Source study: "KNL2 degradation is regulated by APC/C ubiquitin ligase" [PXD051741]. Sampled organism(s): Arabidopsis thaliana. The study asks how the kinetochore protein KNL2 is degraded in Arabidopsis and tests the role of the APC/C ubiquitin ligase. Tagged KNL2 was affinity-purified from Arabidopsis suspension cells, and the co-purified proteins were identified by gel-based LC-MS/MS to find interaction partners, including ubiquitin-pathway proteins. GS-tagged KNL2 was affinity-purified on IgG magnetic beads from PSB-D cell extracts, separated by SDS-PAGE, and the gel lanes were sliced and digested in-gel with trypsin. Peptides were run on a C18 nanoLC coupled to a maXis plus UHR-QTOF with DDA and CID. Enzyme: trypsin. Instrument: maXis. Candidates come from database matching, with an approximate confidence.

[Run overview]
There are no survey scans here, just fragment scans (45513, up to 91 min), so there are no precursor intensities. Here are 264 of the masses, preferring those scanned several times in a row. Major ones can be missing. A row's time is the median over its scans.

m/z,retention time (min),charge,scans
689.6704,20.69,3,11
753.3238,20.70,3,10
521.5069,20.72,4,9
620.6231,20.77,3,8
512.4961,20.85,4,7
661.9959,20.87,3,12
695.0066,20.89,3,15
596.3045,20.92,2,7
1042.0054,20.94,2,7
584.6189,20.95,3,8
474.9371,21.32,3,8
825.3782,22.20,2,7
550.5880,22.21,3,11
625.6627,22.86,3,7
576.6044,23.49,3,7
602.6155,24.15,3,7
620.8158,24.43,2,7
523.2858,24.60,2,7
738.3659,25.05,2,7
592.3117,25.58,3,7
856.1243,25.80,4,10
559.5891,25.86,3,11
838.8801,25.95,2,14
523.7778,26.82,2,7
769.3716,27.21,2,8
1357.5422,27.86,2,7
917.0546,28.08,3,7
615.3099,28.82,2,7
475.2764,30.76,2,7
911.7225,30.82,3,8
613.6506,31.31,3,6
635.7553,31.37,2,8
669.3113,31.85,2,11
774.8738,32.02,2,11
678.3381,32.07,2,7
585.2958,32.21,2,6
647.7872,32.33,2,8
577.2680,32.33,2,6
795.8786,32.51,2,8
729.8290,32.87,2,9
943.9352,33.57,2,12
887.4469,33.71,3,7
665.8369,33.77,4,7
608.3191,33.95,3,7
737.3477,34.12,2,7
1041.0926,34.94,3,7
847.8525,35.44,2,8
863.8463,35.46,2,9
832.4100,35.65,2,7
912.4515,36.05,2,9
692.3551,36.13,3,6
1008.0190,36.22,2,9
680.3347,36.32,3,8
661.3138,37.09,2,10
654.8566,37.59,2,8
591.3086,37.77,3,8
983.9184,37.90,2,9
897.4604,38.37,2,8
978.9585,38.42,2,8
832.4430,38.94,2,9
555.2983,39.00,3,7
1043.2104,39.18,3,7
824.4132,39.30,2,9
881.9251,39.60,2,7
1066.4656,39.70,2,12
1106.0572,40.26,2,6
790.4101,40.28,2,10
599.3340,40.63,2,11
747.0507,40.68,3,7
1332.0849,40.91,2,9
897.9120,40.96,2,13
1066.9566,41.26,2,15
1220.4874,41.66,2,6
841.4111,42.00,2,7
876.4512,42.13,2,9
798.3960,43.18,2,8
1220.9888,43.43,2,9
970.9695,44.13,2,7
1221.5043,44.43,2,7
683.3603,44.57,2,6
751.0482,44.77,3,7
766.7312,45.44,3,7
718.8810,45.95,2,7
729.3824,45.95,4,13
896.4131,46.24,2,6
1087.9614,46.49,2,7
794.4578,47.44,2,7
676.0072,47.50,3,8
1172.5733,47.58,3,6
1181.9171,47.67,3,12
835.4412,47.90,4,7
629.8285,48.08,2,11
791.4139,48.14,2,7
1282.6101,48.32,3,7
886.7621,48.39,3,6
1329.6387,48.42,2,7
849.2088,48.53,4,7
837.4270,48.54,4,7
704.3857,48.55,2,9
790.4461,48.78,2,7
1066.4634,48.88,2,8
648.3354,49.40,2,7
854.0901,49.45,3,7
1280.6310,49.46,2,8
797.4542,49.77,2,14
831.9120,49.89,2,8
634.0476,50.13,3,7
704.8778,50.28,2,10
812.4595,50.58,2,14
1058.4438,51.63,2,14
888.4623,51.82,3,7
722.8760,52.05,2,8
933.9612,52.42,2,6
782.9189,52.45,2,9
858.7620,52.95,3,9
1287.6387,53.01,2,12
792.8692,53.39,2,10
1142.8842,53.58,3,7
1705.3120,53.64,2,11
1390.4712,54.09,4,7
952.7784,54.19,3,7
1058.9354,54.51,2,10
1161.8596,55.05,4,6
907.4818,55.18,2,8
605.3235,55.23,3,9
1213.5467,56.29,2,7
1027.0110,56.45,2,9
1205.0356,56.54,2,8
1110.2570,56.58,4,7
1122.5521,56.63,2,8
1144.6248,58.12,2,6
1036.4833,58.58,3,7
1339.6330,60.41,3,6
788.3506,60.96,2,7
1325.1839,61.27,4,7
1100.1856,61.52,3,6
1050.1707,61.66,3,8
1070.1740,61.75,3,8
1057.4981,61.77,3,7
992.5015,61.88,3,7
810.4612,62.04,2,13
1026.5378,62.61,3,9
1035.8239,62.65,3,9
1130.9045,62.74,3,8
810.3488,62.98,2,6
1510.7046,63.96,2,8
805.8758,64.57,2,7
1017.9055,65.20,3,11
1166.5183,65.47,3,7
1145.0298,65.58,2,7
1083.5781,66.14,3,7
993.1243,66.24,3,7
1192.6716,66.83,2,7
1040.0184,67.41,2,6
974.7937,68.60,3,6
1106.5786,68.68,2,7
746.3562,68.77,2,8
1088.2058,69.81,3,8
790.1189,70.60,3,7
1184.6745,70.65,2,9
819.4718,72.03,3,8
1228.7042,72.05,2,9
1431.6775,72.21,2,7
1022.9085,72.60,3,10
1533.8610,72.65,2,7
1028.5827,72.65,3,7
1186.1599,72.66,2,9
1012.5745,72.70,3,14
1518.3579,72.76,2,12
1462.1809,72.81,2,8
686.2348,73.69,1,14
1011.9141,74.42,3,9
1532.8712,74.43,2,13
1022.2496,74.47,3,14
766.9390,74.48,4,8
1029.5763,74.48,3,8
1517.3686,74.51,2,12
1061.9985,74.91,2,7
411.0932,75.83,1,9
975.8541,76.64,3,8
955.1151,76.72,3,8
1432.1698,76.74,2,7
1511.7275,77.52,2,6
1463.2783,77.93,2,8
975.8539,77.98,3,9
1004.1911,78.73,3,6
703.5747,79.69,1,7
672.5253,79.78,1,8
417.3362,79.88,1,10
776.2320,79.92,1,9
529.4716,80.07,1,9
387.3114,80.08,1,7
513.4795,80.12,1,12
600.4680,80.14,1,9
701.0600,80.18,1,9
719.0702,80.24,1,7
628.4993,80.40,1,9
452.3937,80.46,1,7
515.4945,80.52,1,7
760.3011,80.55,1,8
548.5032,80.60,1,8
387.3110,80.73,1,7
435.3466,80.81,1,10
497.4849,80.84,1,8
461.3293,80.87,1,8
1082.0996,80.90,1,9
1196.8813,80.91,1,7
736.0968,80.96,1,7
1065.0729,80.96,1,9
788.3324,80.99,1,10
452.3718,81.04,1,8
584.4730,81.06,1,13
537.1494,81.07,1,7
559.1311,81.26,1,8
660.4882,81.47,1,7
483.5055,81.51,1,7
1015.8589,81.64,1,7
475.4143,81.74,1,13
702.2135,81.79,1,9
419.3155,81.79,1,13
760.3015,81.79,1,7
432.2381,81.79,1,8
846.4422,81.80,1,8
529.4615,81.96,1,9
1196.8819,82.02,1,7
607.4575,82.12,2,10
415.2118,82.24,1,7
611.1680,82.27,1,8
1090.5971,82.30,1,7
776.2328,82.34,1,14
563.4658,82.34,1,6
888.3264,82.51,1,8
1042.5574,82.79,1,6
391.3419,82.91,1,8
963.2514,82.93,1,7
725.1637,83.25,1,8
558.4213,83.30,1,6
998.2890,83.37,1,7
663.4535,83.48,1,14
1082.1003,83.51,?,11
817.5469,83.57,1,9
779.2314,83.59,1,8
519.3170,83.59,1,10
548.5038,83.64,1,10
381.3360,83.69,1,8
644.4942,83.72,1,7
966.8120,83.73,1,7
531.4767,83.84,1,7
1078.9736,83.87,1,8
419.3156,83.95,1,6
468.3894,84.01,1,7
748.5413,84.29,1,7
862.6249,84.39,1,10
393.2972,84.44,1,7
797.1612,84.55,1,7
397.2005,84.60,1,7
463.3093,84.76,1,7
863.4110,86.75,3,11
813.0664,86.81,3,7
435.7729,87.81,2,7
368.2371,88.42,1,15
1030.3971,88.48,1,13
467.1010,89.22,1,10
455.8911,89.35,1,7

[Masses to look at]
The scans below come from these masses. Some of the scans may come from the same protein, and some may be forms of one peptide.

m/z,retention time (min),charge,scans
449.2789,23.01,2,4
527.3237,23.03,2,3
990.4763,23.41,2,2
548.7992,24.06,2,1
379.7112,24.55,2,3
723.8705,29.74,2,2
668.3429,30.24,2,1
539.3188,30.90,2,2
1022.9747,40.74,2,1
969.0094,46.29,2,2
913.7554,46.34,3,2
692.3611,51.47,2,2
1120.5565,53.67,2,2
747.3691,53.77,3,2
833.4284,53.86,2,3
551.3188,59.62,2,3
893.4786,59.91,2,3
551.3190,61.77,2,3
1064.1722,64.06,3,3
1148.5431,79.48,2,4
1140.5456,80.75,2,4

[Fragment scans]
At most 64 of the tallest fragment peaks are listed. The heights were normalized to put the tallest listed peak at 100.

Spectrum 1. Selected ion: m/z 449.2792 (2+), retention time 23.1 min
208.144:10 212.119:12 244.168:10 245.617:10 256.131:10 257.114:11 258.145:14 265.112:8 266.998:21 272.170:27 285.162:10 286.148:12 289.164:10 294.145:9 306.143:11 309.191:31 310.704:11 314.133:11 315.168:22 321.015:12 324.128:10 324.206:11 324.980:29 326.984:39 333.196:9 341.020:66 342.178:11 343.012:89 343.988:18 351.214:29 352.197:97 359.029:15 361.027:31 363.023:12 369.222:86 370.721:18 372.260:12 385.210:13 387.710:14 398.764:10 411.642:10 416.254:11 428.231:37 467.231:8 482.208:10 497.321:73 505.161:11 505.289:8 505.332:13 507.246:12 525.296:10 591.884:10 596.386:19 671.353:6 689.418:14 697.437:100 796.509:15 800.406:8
Sequence: TVTVKPPR
Reliability: 99%
Competing matches: n/a
Source protein: Subtilisin-like protease SBT1.6 (SBT1.6, O49607)
Assignments: {"697.437": "y6", "352.197": "y3-NH3", "369.222": "y3", "497.321": "y4", "351.214": "y3-H2O", "272.170": "y2", "596.386": "y5", "796.509": "y7"}

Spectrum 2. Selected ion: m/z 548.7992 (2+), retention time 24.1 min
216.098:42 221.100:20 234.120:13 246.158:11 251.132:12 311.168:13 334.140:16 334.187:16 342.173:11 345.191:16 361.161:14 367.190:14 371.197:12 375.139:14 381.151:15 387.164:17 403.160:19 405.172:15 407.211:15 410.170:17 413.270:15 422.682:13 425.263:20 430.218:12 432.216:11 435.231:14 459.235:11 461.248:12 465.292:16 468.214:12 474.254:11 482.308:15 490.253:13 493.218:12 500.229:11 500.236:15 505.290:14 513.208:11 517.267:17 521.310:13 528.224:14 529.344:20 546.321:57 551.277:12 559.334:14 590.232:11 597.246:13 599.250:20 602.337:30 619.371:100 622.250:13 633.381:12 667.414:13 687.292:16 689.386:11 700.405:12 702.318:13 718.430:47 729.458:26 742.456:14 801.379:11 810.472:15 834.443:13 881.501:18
Sequence: TNYVPPHLR
Reliability: 95%
Competing matches: n/a
Source protein: DEAD-box ATP-dependent RNA helicase 52 (RH52, Q9M2F9)
Assignments: {"619.371": "y5", "718.430": "y6", "216.098": "b2", "602.337": "y5-NH3", "425.263": "y3", "881.501": "y7", "505.290": "y4-NH3"}

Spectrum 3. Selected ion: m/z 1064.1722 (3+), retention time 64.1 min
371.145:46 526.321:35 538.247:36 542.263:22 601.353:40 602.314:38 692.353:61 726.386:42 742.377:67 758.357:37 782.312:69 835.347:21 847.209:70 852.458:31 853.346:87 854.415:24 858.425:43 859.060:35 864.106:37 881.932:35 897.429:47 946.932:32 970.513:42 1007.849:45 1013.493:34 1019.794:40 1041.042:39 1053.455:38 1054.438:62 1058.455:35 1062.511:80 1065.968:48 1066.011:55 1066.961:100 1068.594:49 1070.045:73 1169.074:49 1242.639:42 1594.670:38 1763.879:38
Sequence: unidentified

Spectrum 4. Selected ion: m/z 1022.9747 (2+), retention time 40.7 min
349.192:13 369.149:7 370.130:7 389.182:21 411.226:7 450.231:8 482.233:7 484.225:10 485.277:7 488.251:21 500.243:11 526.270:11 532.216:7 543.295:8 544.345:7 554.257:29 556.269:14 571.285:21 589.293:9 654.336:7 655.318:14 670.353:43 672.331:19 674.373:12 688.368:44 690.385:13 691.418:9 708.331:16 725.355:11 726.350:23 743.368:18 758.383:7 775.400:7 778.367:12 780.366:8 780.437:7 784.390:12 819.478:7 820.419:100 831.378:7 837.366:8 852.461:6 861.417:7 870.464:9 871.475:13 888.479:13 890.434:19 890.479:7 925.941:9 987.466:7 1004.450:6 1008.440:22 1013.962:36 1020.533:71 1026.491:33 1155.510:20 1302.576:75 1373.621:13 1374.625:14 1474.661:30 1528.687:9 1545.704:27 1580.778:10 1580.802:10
Sequence: AGNSGLATAFFNDNNTTMAK
Reliability: 90%
Competing matches: n/a
Source protein: DEAD-box ATP-dependent RNA helicase 52 (RH52, Q9M2F9)
Assignments: {"1302.576": "y11", "1013.962": "precursor-H2O^2", "1474.661": "y13", "554.257": "b7-NH3", "1545.704": "y14", "726.350": "b9-NH3", "1008.440": "y9", "571.285": "b7", "1155.510": "y10", "672.331": "b8", "890.434": "b10", "743.368": "b9", "1374.625": "y12 iso1", "349.192": "y3", "1373.621": "y12", "500.243": "b6", "725.355": "b9-H2O", "1528.687": "y14-NH3", "450.231": "y4", "369.149": "b5-H2O", "987.466": "y19^2", "482.233": "b6-H2O", "370.130": "b5-NH3"}

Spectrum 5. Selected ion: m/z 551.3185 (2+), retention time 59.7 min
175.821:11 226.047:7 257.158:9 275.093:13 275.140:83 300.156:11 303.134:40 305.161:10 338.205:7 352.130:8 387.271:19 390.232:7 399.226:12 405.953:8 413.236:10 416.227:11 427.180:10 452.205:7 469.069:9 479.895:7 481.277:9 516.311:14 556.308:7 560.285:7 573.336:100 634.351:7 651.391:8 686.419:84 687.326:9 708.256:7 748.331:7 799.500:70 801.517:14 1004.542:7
Sequence: unknown

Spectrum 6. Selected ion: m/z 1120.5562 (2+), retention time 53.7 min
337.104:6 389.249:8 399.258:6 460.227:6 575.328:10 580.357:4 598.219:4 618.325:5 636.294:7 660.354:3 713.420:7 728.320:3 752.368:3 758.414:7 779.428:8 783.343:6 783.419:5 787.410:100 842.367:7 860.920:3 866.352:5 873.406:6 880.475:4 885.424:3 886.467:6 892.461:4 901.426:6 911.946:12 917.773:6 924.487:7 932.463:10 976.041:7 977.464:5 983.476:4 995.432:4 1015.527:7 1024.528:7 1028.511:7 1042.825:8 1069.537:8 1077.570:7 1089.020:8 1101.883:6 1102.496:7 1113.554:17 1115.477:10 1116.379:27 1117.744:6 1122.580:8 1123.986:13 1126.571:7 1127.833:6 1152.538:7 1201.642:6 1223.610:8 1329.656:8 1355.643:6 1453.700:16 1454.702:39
Sequence: PLAELMQEANQEVPDWLTR
Reliability: 80%
Competing matches: n/a
Source protein: DEAD-box ATP-dependent RNA helicase 52 (RH52, Q9M2F9), if the peptide is right
Assignments: {"787.410": "y6", "1453.700": "b13", "575.328": "y4", "389.249": "y3", "1015.527": "y8", "1126.571": "y9-NH3", "886.467": "y7", "783.419": "b7", "983.476": "b9"}

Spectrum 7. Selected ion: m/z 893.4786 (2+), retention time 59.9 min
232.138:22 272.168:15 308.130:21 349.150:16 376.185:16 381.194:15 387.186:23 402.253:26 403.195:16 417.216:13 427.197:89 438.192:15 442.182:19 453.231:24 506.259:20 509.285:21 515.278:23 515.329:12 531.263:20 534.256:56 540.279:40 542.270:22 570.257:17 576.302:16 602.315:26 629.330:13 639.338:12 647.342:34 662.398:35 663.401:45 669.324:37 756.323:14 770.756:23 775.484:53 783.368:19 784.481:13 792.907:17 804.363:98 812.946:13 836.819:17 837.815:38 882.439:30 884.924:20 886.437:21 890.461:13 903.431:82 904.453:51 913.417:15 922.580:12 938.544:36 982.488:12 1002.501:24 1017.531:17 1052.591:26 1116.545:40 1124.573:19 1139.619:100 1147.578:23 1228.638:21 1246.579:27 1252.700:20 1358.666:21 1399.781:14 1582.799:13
Sequence: LASDFLSNYIFLAVGR
Reliability: 99%
Competing matches: n/a
Source protein: DEAD-box ATP-dependent RNA helicase 52 (RH52, Q9M2F9)
Assignments: {"1139.619": "y10", "534.256": "b5", "775.484": "y7", "938.544": "y8", "662.398": "y6", "647.342": "b6", "1052.591": "y9", "402.253": "y4", "387.186": "b4", "232.138": "y2", "1252.700": "y11", "506.259": "a5", "1124.573": "b10", "792.907": "y14-NH3^2", "376.185": "int DFL", "1399.781": "y12", "629.330": "b6-H2O", "515.329": "y5"}

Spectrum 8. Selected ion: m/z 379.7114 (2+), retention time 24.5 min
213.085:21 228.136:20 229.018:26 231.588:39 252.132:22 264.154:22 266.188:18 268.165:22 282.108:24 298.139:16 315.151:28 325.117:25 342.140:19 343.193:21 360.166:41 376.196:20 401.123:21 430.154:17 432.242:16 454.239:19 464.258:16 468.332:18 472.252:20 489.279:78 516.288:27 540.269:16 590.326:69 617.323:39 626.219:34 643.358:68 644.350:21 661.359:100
Sequence: no reliable match

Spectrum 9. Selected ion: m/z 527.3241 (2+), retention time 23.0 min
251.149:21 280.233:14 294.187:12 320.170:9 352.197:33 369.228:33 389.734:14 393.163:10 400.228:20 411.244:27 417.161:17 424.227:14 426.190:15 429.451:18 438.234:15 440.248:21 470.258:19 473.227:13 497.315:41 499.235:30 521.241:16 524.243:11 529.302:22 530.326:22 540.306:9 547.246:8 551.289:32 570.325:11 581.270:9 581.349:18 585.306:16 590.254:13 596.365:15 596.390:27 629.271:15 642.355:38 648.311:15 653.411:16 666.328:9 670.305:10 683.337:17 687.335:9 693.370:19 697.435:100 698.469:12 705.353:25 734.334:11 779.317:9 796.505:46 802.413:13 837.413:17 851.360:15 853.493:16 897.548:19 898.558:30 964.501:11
Against scan 1, this peptide measures about 156.09 Da heavier. The peaks in common include scan 1's y3, y4, y5, y6 and y7.
Sequence: GVTVTVKPPR
Reliability: 99%
Competing matches: n/a
Source protein: Subtilisin-like protease SBT1.6 (SBT1.6, O49607)
Assignments: {"697.435": "y6", "796.505": "y7", "497.315": "y4", "369.228": "y3", "352.197": "y3-NH3", "596.390": "y5", "440.248": "b5-H2O", "897.548": "y8"}

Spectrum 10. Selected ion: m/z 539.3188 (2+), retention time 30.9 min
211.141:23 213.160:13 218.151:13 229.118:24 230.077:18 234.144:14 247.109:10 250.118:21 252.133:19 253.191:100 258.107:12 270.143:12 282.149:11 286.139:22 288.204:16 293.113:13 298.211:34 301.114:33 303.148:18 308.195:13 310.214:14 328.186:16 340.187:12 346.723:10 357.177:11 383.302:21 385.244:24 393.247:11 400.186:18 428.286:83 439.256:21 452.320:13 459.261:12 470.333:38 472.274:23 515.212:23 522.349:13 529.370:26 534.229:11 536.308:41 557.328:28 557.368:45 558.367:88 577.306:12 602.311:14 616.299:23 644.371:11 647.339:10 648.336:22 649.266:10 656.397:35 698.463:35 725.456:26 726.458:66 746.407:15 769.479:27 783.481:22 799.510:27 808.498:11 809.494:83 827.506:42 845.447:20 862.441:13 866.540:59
Sequence: NPPLVEPIAK
Reliability: 99%
Competing matches: n/a
Source protein: Eukaryotic translation initiation factor isoform 4G-2 (EIF(ISO)4G2, O82233)
Assignments: {"428.286": "y4", "866.540": "y8", "656.397": "y6", "557.328": "y5", "769.479": "y7", "385.244": "y7^2", "218.151": "y2"}

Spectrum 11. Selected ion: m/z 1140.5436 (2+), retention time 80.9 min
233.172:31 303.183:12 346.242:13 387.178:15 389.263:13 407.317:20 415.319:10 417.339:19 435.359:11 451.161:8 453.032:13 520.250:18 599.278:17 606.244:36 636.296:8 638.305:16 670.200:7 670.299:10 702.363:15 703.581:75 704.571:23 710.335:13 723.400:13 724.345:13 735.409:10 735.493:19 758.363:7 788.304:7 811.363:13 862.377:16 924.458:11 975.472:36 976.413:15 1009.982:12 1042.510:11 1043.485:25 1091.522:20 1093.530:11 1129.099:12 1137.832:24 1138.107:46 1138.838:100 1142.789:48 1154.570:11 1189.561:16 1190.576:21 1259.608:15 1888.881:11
Sequence: EVEFEDLIDVTEEIVQELM
Reliability: 90%
Competing matches: n/a
Source protein: Eukaryotic translation initiation factor 3 subunit B (AXX17_At5g25740, A0A178UL74)
Assignments: {"975.472": "b8", "1190.576": "y10", "1091.522": "y9", "520.250": "y4", "862.377": "b7", "1189.561": "b10", "1888.881": "b16"}

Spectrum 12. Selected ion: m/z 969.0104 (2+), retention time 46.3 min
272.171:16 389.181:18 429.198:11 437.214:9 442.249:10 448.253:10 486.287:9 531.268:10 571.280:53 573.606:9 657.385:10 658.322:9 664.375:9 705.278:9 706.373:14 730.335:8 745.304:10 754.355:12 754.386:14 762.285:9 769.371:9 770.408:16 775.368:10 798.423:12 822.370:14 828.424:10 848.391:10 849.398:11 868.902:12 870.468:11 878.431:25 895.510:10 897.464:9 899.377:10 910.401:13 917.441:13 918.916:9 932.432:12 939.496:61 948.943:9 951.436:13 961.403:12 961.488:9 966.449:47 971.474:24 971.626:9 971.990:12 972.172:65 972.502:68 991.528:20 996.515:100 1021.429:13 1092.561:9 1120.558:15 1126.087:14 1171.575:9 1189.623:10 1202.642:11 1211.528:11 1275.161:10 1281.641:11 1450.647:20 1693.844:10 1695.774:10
Sequence: ILAAWTDAVGPTGLPSDPR
Reliability: 75%
Competing matches: n/a
Source protein: Subtilisin-like protease SBT1.6 (SBT1.6, O49607), if the peptide is right
Assignments: {"996.515": "y10", "939.496": "y9", "571.280": "y5", "272.171": "y2", "1281.641": "y13", "1693.844": "y17-NH3"}

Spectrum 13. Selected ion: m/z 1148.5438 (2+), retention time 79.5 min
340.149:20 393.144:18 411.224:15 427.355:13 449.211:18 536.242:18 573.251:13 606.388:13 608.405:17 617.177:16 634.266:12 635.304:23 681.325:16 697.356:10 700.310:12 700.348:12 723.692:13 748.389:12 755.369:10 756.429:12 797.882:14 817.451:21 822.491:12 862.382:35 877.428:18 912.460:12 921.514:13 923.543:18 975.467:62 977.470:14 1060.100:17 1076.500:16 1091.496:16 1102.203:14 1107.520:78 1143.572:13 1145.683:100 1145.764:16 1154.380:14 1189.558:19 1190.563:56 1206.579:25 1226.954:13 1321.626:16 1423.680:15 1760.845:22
Relative to scan 11, the neutral mass is about 16.00 Da heavier. The peaks in common include scan 11's b7, b8 and b10. Moved by the same mass: scan 11's y4 to 536.242, y9 to 1107.520, y10 to 1206.579.
Sequence: EVEFEDLIDVTEEIVQELM[Oxidation]
Reliability: 99%
Competing matches: n/a
Source protein: Eukaryotic translation initiation factor 3 subunit B (AXX17_At5g25740, A0A178UL74)
Assignments: {"1107.520": "y9", "975.467": "b8", "862.382": "b7", "1206.579": "y10", "635.304": "y5", "1760.845": "b15", "340.149": "b3-H2O", "1189.558": "b10", "536.242": "y4", "877.428": "y7", "1321.626": "y11", "634.266": "b5", "748.389": "y6"}

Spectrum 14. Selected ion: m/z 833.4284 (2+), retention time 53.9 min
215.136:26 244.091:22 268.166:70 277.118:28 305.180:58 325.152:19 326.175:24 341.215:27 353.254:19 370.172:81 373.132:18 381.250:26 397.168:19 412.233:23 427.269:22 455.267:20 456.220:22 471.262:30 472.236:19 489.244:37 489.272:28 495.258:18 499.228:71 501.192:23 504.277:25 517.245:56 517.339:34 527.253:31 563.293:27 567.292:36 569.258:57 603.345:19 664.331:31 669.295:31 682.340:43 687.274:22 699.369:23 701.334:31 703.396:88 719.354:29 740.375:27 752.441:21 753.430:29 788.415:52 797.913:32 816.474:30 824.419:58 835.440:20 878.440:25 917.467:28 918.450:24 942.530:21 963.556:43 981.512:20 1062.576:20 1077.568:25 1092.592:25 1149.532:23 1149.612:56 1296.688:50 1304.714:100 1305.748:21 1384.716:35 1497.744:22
Sequence: APNSFGEFLGELVSAK
Reliability: 99%
Competing matches: n/a
Source protein: Eukaryotic translation initiation factor isoform 4G-2 (EIF(ISO)4G2, O82233)
Assignments: {"703.396": "y7", "370.172": "b4", "499.228": "b5-H2O", "824.419": "precursor-H2O^2", "305.180": "y3", "1149.612": "y11", "517.245": "b5", "1296.688": "y12", "963.556": "y9", "489.244": "a5", "517.339": "y5", "797.913": "y15^2", "816.474": "y8", "740.375": "y14-H2O^2", "1092.592": "y10", "1149.532": "b11", "1497.744": "y14"}

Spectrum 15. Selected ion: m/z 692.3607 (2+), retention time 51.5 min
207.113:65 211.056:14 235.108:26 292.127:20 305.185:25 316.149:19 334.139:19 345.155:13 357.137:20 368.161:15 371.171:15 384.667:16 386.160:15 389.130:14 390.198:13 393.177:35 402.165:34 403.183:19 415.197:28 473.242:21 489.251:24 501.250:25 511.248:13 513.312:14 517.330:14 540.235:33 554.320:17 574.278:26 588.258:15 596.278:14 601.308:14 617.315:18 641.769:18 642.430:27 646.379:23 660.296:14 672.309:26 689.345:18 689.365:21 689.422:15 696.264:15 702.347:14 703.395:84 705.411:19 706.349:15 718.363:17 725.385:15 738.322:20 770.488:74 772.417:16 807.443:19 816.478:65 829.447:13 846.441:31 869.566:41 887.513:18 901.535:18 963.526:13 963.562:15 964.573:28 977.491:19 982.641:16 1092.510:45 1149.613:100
Against scan 14, the neutral mass is about 282.14 Da lighter. Shared peaks include that scan's y3, y5, y7, y8, y9 and y11. Shifted by that mass: scan 14's b5 to 235.108 (b2 here).
Sequence: SFGEFLGELVSAK
Reliability: 99%
Competing matches: n/a
Source protein: Eukaryotic translation initiation factor isoform 4G-2 (EIF(ISO)4G2, O82233)
Assignments: {"1149.613": "y11", "703.395": "y7", "207.113": "a2", "816.478": "y8", "235.108": "b2", "305.185": "y3", "646.379": "y6", "292.127": "b3", "334.139": "int FGE", "963.562": "y9", "517.330": "y5"}

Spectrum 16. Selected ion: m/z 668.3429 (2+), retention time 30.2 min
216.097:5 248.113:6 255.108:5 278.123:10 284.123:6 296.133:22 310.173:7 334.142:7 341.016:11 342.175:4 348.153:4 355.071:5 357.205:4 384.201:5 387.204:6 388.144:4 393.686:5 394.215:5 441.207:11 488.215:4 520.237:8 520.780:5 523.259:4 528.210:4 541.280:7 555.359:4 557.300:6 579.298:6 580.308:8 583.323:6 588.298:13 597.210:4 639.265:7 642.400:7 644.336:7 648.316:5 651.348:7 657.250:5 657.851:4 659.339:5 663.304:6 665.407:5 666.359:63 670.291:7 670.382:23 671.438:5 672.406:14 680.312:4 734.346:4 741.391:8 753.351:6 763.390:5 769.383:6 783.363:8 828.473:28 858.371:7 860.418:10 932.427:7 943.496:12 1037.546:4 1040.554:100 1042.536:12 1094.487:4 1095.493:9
Sequence: SAHPDWSPAVIR
Reliability: 90%
Competing matches: n/a
Source protein: Subtilisin-like protease SBT1.6 (SBT1.6, O49607)
Assignments: {"1040.554": "y9", "828.473": "y7", "296.133": "b3", "943.496": "y8", "278.123": "b3-H2O", "580.308": "y10-H2O^2", "642.400": "y6", "659.339": "precursor-H2O^2", "520.780": "y9^2", "555.359": "y5"}

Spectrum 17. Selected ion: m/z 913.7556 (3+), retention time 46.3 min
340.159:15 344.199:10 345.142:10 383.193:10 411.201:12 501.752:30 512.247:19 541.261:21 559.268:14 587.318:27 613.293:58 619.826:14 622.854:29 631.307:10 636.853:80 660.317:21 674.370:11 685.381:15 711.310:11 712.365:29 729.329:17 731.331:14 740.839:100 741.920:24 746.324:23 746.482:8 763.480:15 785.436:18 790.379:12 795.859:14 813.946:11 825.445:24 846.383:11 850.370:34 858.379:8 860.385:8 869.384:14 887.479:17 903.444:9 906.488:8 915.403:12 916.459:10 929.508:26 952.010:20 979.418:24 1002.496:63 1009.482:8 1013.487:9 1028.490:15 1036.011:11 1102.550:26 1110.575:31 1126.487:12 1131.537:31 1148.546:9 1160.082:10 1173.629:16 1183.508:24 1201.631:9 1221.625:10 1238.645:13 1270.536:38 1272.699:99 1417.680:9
Sequence: EDDRDAPSFLFESVEPGSQSSNIGR
Reliability: 60%
Competing matches: n/a
Source protein: Anthranilate synthase alpha subunit 2, chloroplastic (ASA2, P32069), if the peptide is right
Assignments: {"1002.496": "y10", "1131.537": "y11", "501.752": "y10^2", "746.324": "b13-H2O^2", "869.384": "b15^2", "795.859": "b14-H2O^2", "860.385": "b15-H2O^2"}

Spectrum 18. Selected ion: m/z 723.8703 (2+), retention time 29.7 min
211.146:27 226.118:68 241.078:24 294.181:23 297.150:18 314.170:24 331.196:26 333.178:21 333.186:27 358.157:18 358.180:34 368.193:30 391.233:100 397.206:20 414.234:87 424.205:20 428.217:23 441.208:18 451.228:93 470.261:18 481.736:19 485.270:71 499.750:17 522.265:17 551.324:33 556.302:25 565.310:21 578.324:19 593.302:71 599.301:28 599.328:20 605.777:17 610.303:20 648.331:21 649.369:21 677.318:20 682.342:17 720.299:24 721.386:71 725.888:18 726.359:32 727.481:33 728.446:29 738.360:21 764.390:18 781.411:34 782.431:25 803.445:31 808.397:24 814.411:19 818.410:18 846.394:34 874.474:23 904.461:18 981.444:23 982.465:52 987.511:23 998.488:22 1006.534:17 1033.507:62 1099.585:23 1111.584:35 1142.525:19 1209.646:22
Sequence: SQPQPQPQAAPLAN
Reliability: 85%
Competing matches: n/a
Source protein: Eukaryotic translation initiation factor isoform 4G-2 (EIF(ISO)4G2, O82233)
Assignments: {"414.234": "y4", "485.270": "y5", "1033.507": "b10", "781.411": "y8", "556.302": "y6", "397.206": "y4-NH3", "764.390": "y8-NH3", "441.208": "b4", "1006.534": "y10"}

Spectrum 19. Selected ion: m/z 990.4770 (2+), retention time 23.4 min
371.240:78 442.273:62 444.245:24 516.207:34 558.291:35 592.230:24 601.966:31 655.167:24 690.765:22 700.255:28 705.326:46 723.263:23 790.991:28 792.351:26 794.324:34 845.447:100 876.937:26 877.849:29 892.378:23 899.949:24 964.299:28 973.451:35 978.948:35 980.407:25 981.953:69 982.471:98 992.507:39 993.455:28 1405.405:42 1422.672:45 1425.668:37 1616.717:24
Sequence: AASSQLM[Oxidation]SNTQSTQSAPVR
Reliability: 90%
Competing matches: n/a
Source protein: C-jun-amino-terminal kinase-interacting protein (At1g36990, Q9LP92)
Assignments: {"845.447": "y8", "371.240": "y3", "981.953": "precursor-NH3^2", "442.273": "y4", "705.326": "b7", "1422.672": "y13", "558.291": "b6", "792.351": "b8"}

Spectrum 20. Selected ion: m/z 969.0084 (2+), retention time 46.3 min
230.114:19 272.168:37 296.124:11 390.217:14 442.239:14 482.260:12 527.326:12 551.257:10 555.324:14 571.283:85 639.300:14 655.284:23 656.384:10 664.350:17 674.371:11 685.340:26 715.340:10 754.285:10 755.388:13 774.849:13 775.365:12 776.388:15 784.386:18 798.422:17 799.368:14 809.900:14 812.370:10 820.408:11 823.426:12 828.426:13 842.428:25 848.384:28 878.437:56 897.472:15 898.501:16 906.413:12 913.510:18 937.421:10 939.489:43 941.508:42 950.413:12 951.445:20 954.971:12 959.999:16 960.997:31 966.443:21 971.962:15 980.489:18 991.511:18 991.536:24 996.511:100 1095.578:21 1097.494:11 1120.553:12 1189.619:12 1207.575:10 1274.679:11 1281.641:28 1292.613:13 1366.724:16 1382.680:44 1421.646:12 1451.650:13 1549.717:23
Sequence: ILAAWTDAVGPTGLPSDPR
Reliability: 99%
Competing matches: n/a
Source protein: Subtilisin-like protease SBT1.6 (SBT1.6, O49607)
Assignments: {"996.511": "y10", "571.283": "y5", "1382.680": "y14", "939.489": "y9", "941.508": "b9", "272.168": "y2", "1281.641": "y13", "842.428": "b8", "1095.578": "b11", "913.510": "a9", "1366.724": "b14", "959.999": "precursor-H2O^2", "776.388": "y15-NH3^2", "555.324": "b5", "820.408": "y16^2", "656.384": "b6"}

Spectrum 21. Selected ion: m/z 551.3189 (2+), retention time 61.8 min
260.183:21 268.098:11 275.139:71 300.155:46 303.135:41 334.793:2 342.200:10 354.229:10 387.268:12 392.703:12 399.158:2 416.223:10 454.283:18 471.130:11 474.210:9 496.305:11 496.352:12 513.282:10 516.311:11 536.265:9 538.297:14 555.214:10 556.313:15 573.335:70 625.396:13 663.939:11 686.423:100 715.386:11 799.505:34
Sequence: no confident match

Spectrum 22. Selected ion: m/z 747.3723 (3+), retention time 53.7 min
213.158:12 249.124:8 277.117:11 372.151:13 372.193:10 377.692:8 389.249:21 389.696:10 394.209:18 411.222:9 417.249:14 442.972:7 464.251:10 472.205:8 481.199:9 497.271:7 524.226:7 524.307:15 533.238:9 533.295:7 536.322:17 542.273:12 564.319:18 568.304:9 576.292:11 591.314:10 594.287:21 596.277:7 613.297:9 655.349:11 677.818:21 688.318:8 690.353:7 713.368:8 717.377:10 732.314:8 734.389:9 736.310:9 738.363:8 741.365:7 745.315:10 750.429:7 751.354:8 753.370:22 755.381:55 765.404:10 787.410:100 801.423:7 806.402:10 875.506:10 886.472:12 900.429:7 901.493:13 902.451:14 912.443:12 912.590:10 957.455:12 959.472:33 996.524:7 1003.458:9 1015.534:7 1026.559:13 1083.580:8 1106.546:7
Sequence: PLAELMQEANQEVPDWLTR
Reliability: 99%
Competing matches: n/a
Source protein: DEAD-box ATP-dependent RNA helicase 52 (RH52, Q9M2F9)
Assignments: {"787.410": "y6", "389.249": "y3", "394.209": "y6^2", "524.307": "b5", "372.151": "int NQE", "886.472": "y7", "912.443": "b8", "655.349": "b6", "765.404": "b7-H2O", "613.297": "int PDWLT", "411.222": "b4", "690.353": "y5", "1015.534": "y8", "741.365": "precursor-H2O^3"}

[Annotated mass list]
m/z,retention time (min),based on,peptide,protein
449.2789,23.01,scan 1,TVTVKPPR,SBT1.6
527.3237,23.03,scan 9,GVTVTVKPPR,SBT1.6
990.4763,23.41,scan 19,AASSQLM[Oxidation]SNTQSTQSAPVR,C-jun-amino-terminal kinase-interacting protein (Q9LP92)
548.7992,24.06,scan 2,TNYVPPHLR,RH52
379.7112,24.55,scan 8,no label,-
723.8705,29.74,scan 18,SQPQPQPQAAPLAN,EIF(ISO)4G2
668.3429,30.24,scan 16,SAHPDWSPAVIR,SBT1.6
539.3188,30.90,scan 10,NPPLVEPIAK,EIF(ISO)4G2
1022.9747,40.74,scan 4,AGNSGLATAFFNDNNTTMAK,RH52
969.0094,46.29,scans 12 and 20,ILAAWTDAVGPTGLPSDPR,SBT1.6
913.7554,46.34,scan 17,EDDRDAPSFLFESVEPGSQSSNIGR (uncertain),"ASA2, if the peptide is right"
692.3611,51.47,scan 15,SFGEFLGELVSAK,EIF(ISO)4G2
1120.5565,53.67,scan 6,PLAELMQEANQEVPDWLTR (uncertain),"RH52, if the peptide is right"
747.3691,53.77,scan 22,PLAELMQEANQEVPDWLTR,RH52
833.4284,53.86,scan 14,APNSFGEFLGELVSAK,EIF(ISO)4G2
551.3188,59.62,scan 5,no label,-
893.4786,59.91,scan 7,LASDFLSNYIFLAVGR,RH52
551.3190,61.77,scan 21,no label,-
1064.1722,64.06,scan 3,no label,-
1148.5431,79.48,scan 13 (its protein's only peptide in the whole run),EVEFEDLIDVTEEIVQELM[Oxidation],Eukaryotic translation initiation factor 3 subunit B (A0A178UL74) (rests on one peptide)
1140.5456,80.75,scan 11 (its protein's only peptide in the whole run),EVEFEDLIDVTEEIVQELM,Eukaryotic translation initiation factor 3 subunit B (A0A178UL74) (rests on one peptide)

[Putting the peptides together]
- Scans 1, 9, 16 and 20: 4 peptides of Subtilisin-like protease SBT1.6 (SBT1.6, O49607). These scans cover residues 509-527, 553-564 and 698-707 of its 764 residues. Scan 12 may belong here too.
- Scans 2, 4, 7 and 22: 4 peptides of DEAD-box ATP-dependent RNA helicase 52 (RH52, Q9M2F9). These scans cover residues 29-37, 350-365 and 499-537 of its 646 residues. Scan 6 may belong here too.
- Scans 10, 14, 15 and 18: 4 peptides of Eukaryotic translation initiation factor isoform 4G-2 (EIF(ISO)4G2, O82233). These scans cover residues 563-576, 631-640 and 677-692 of its 747 residues.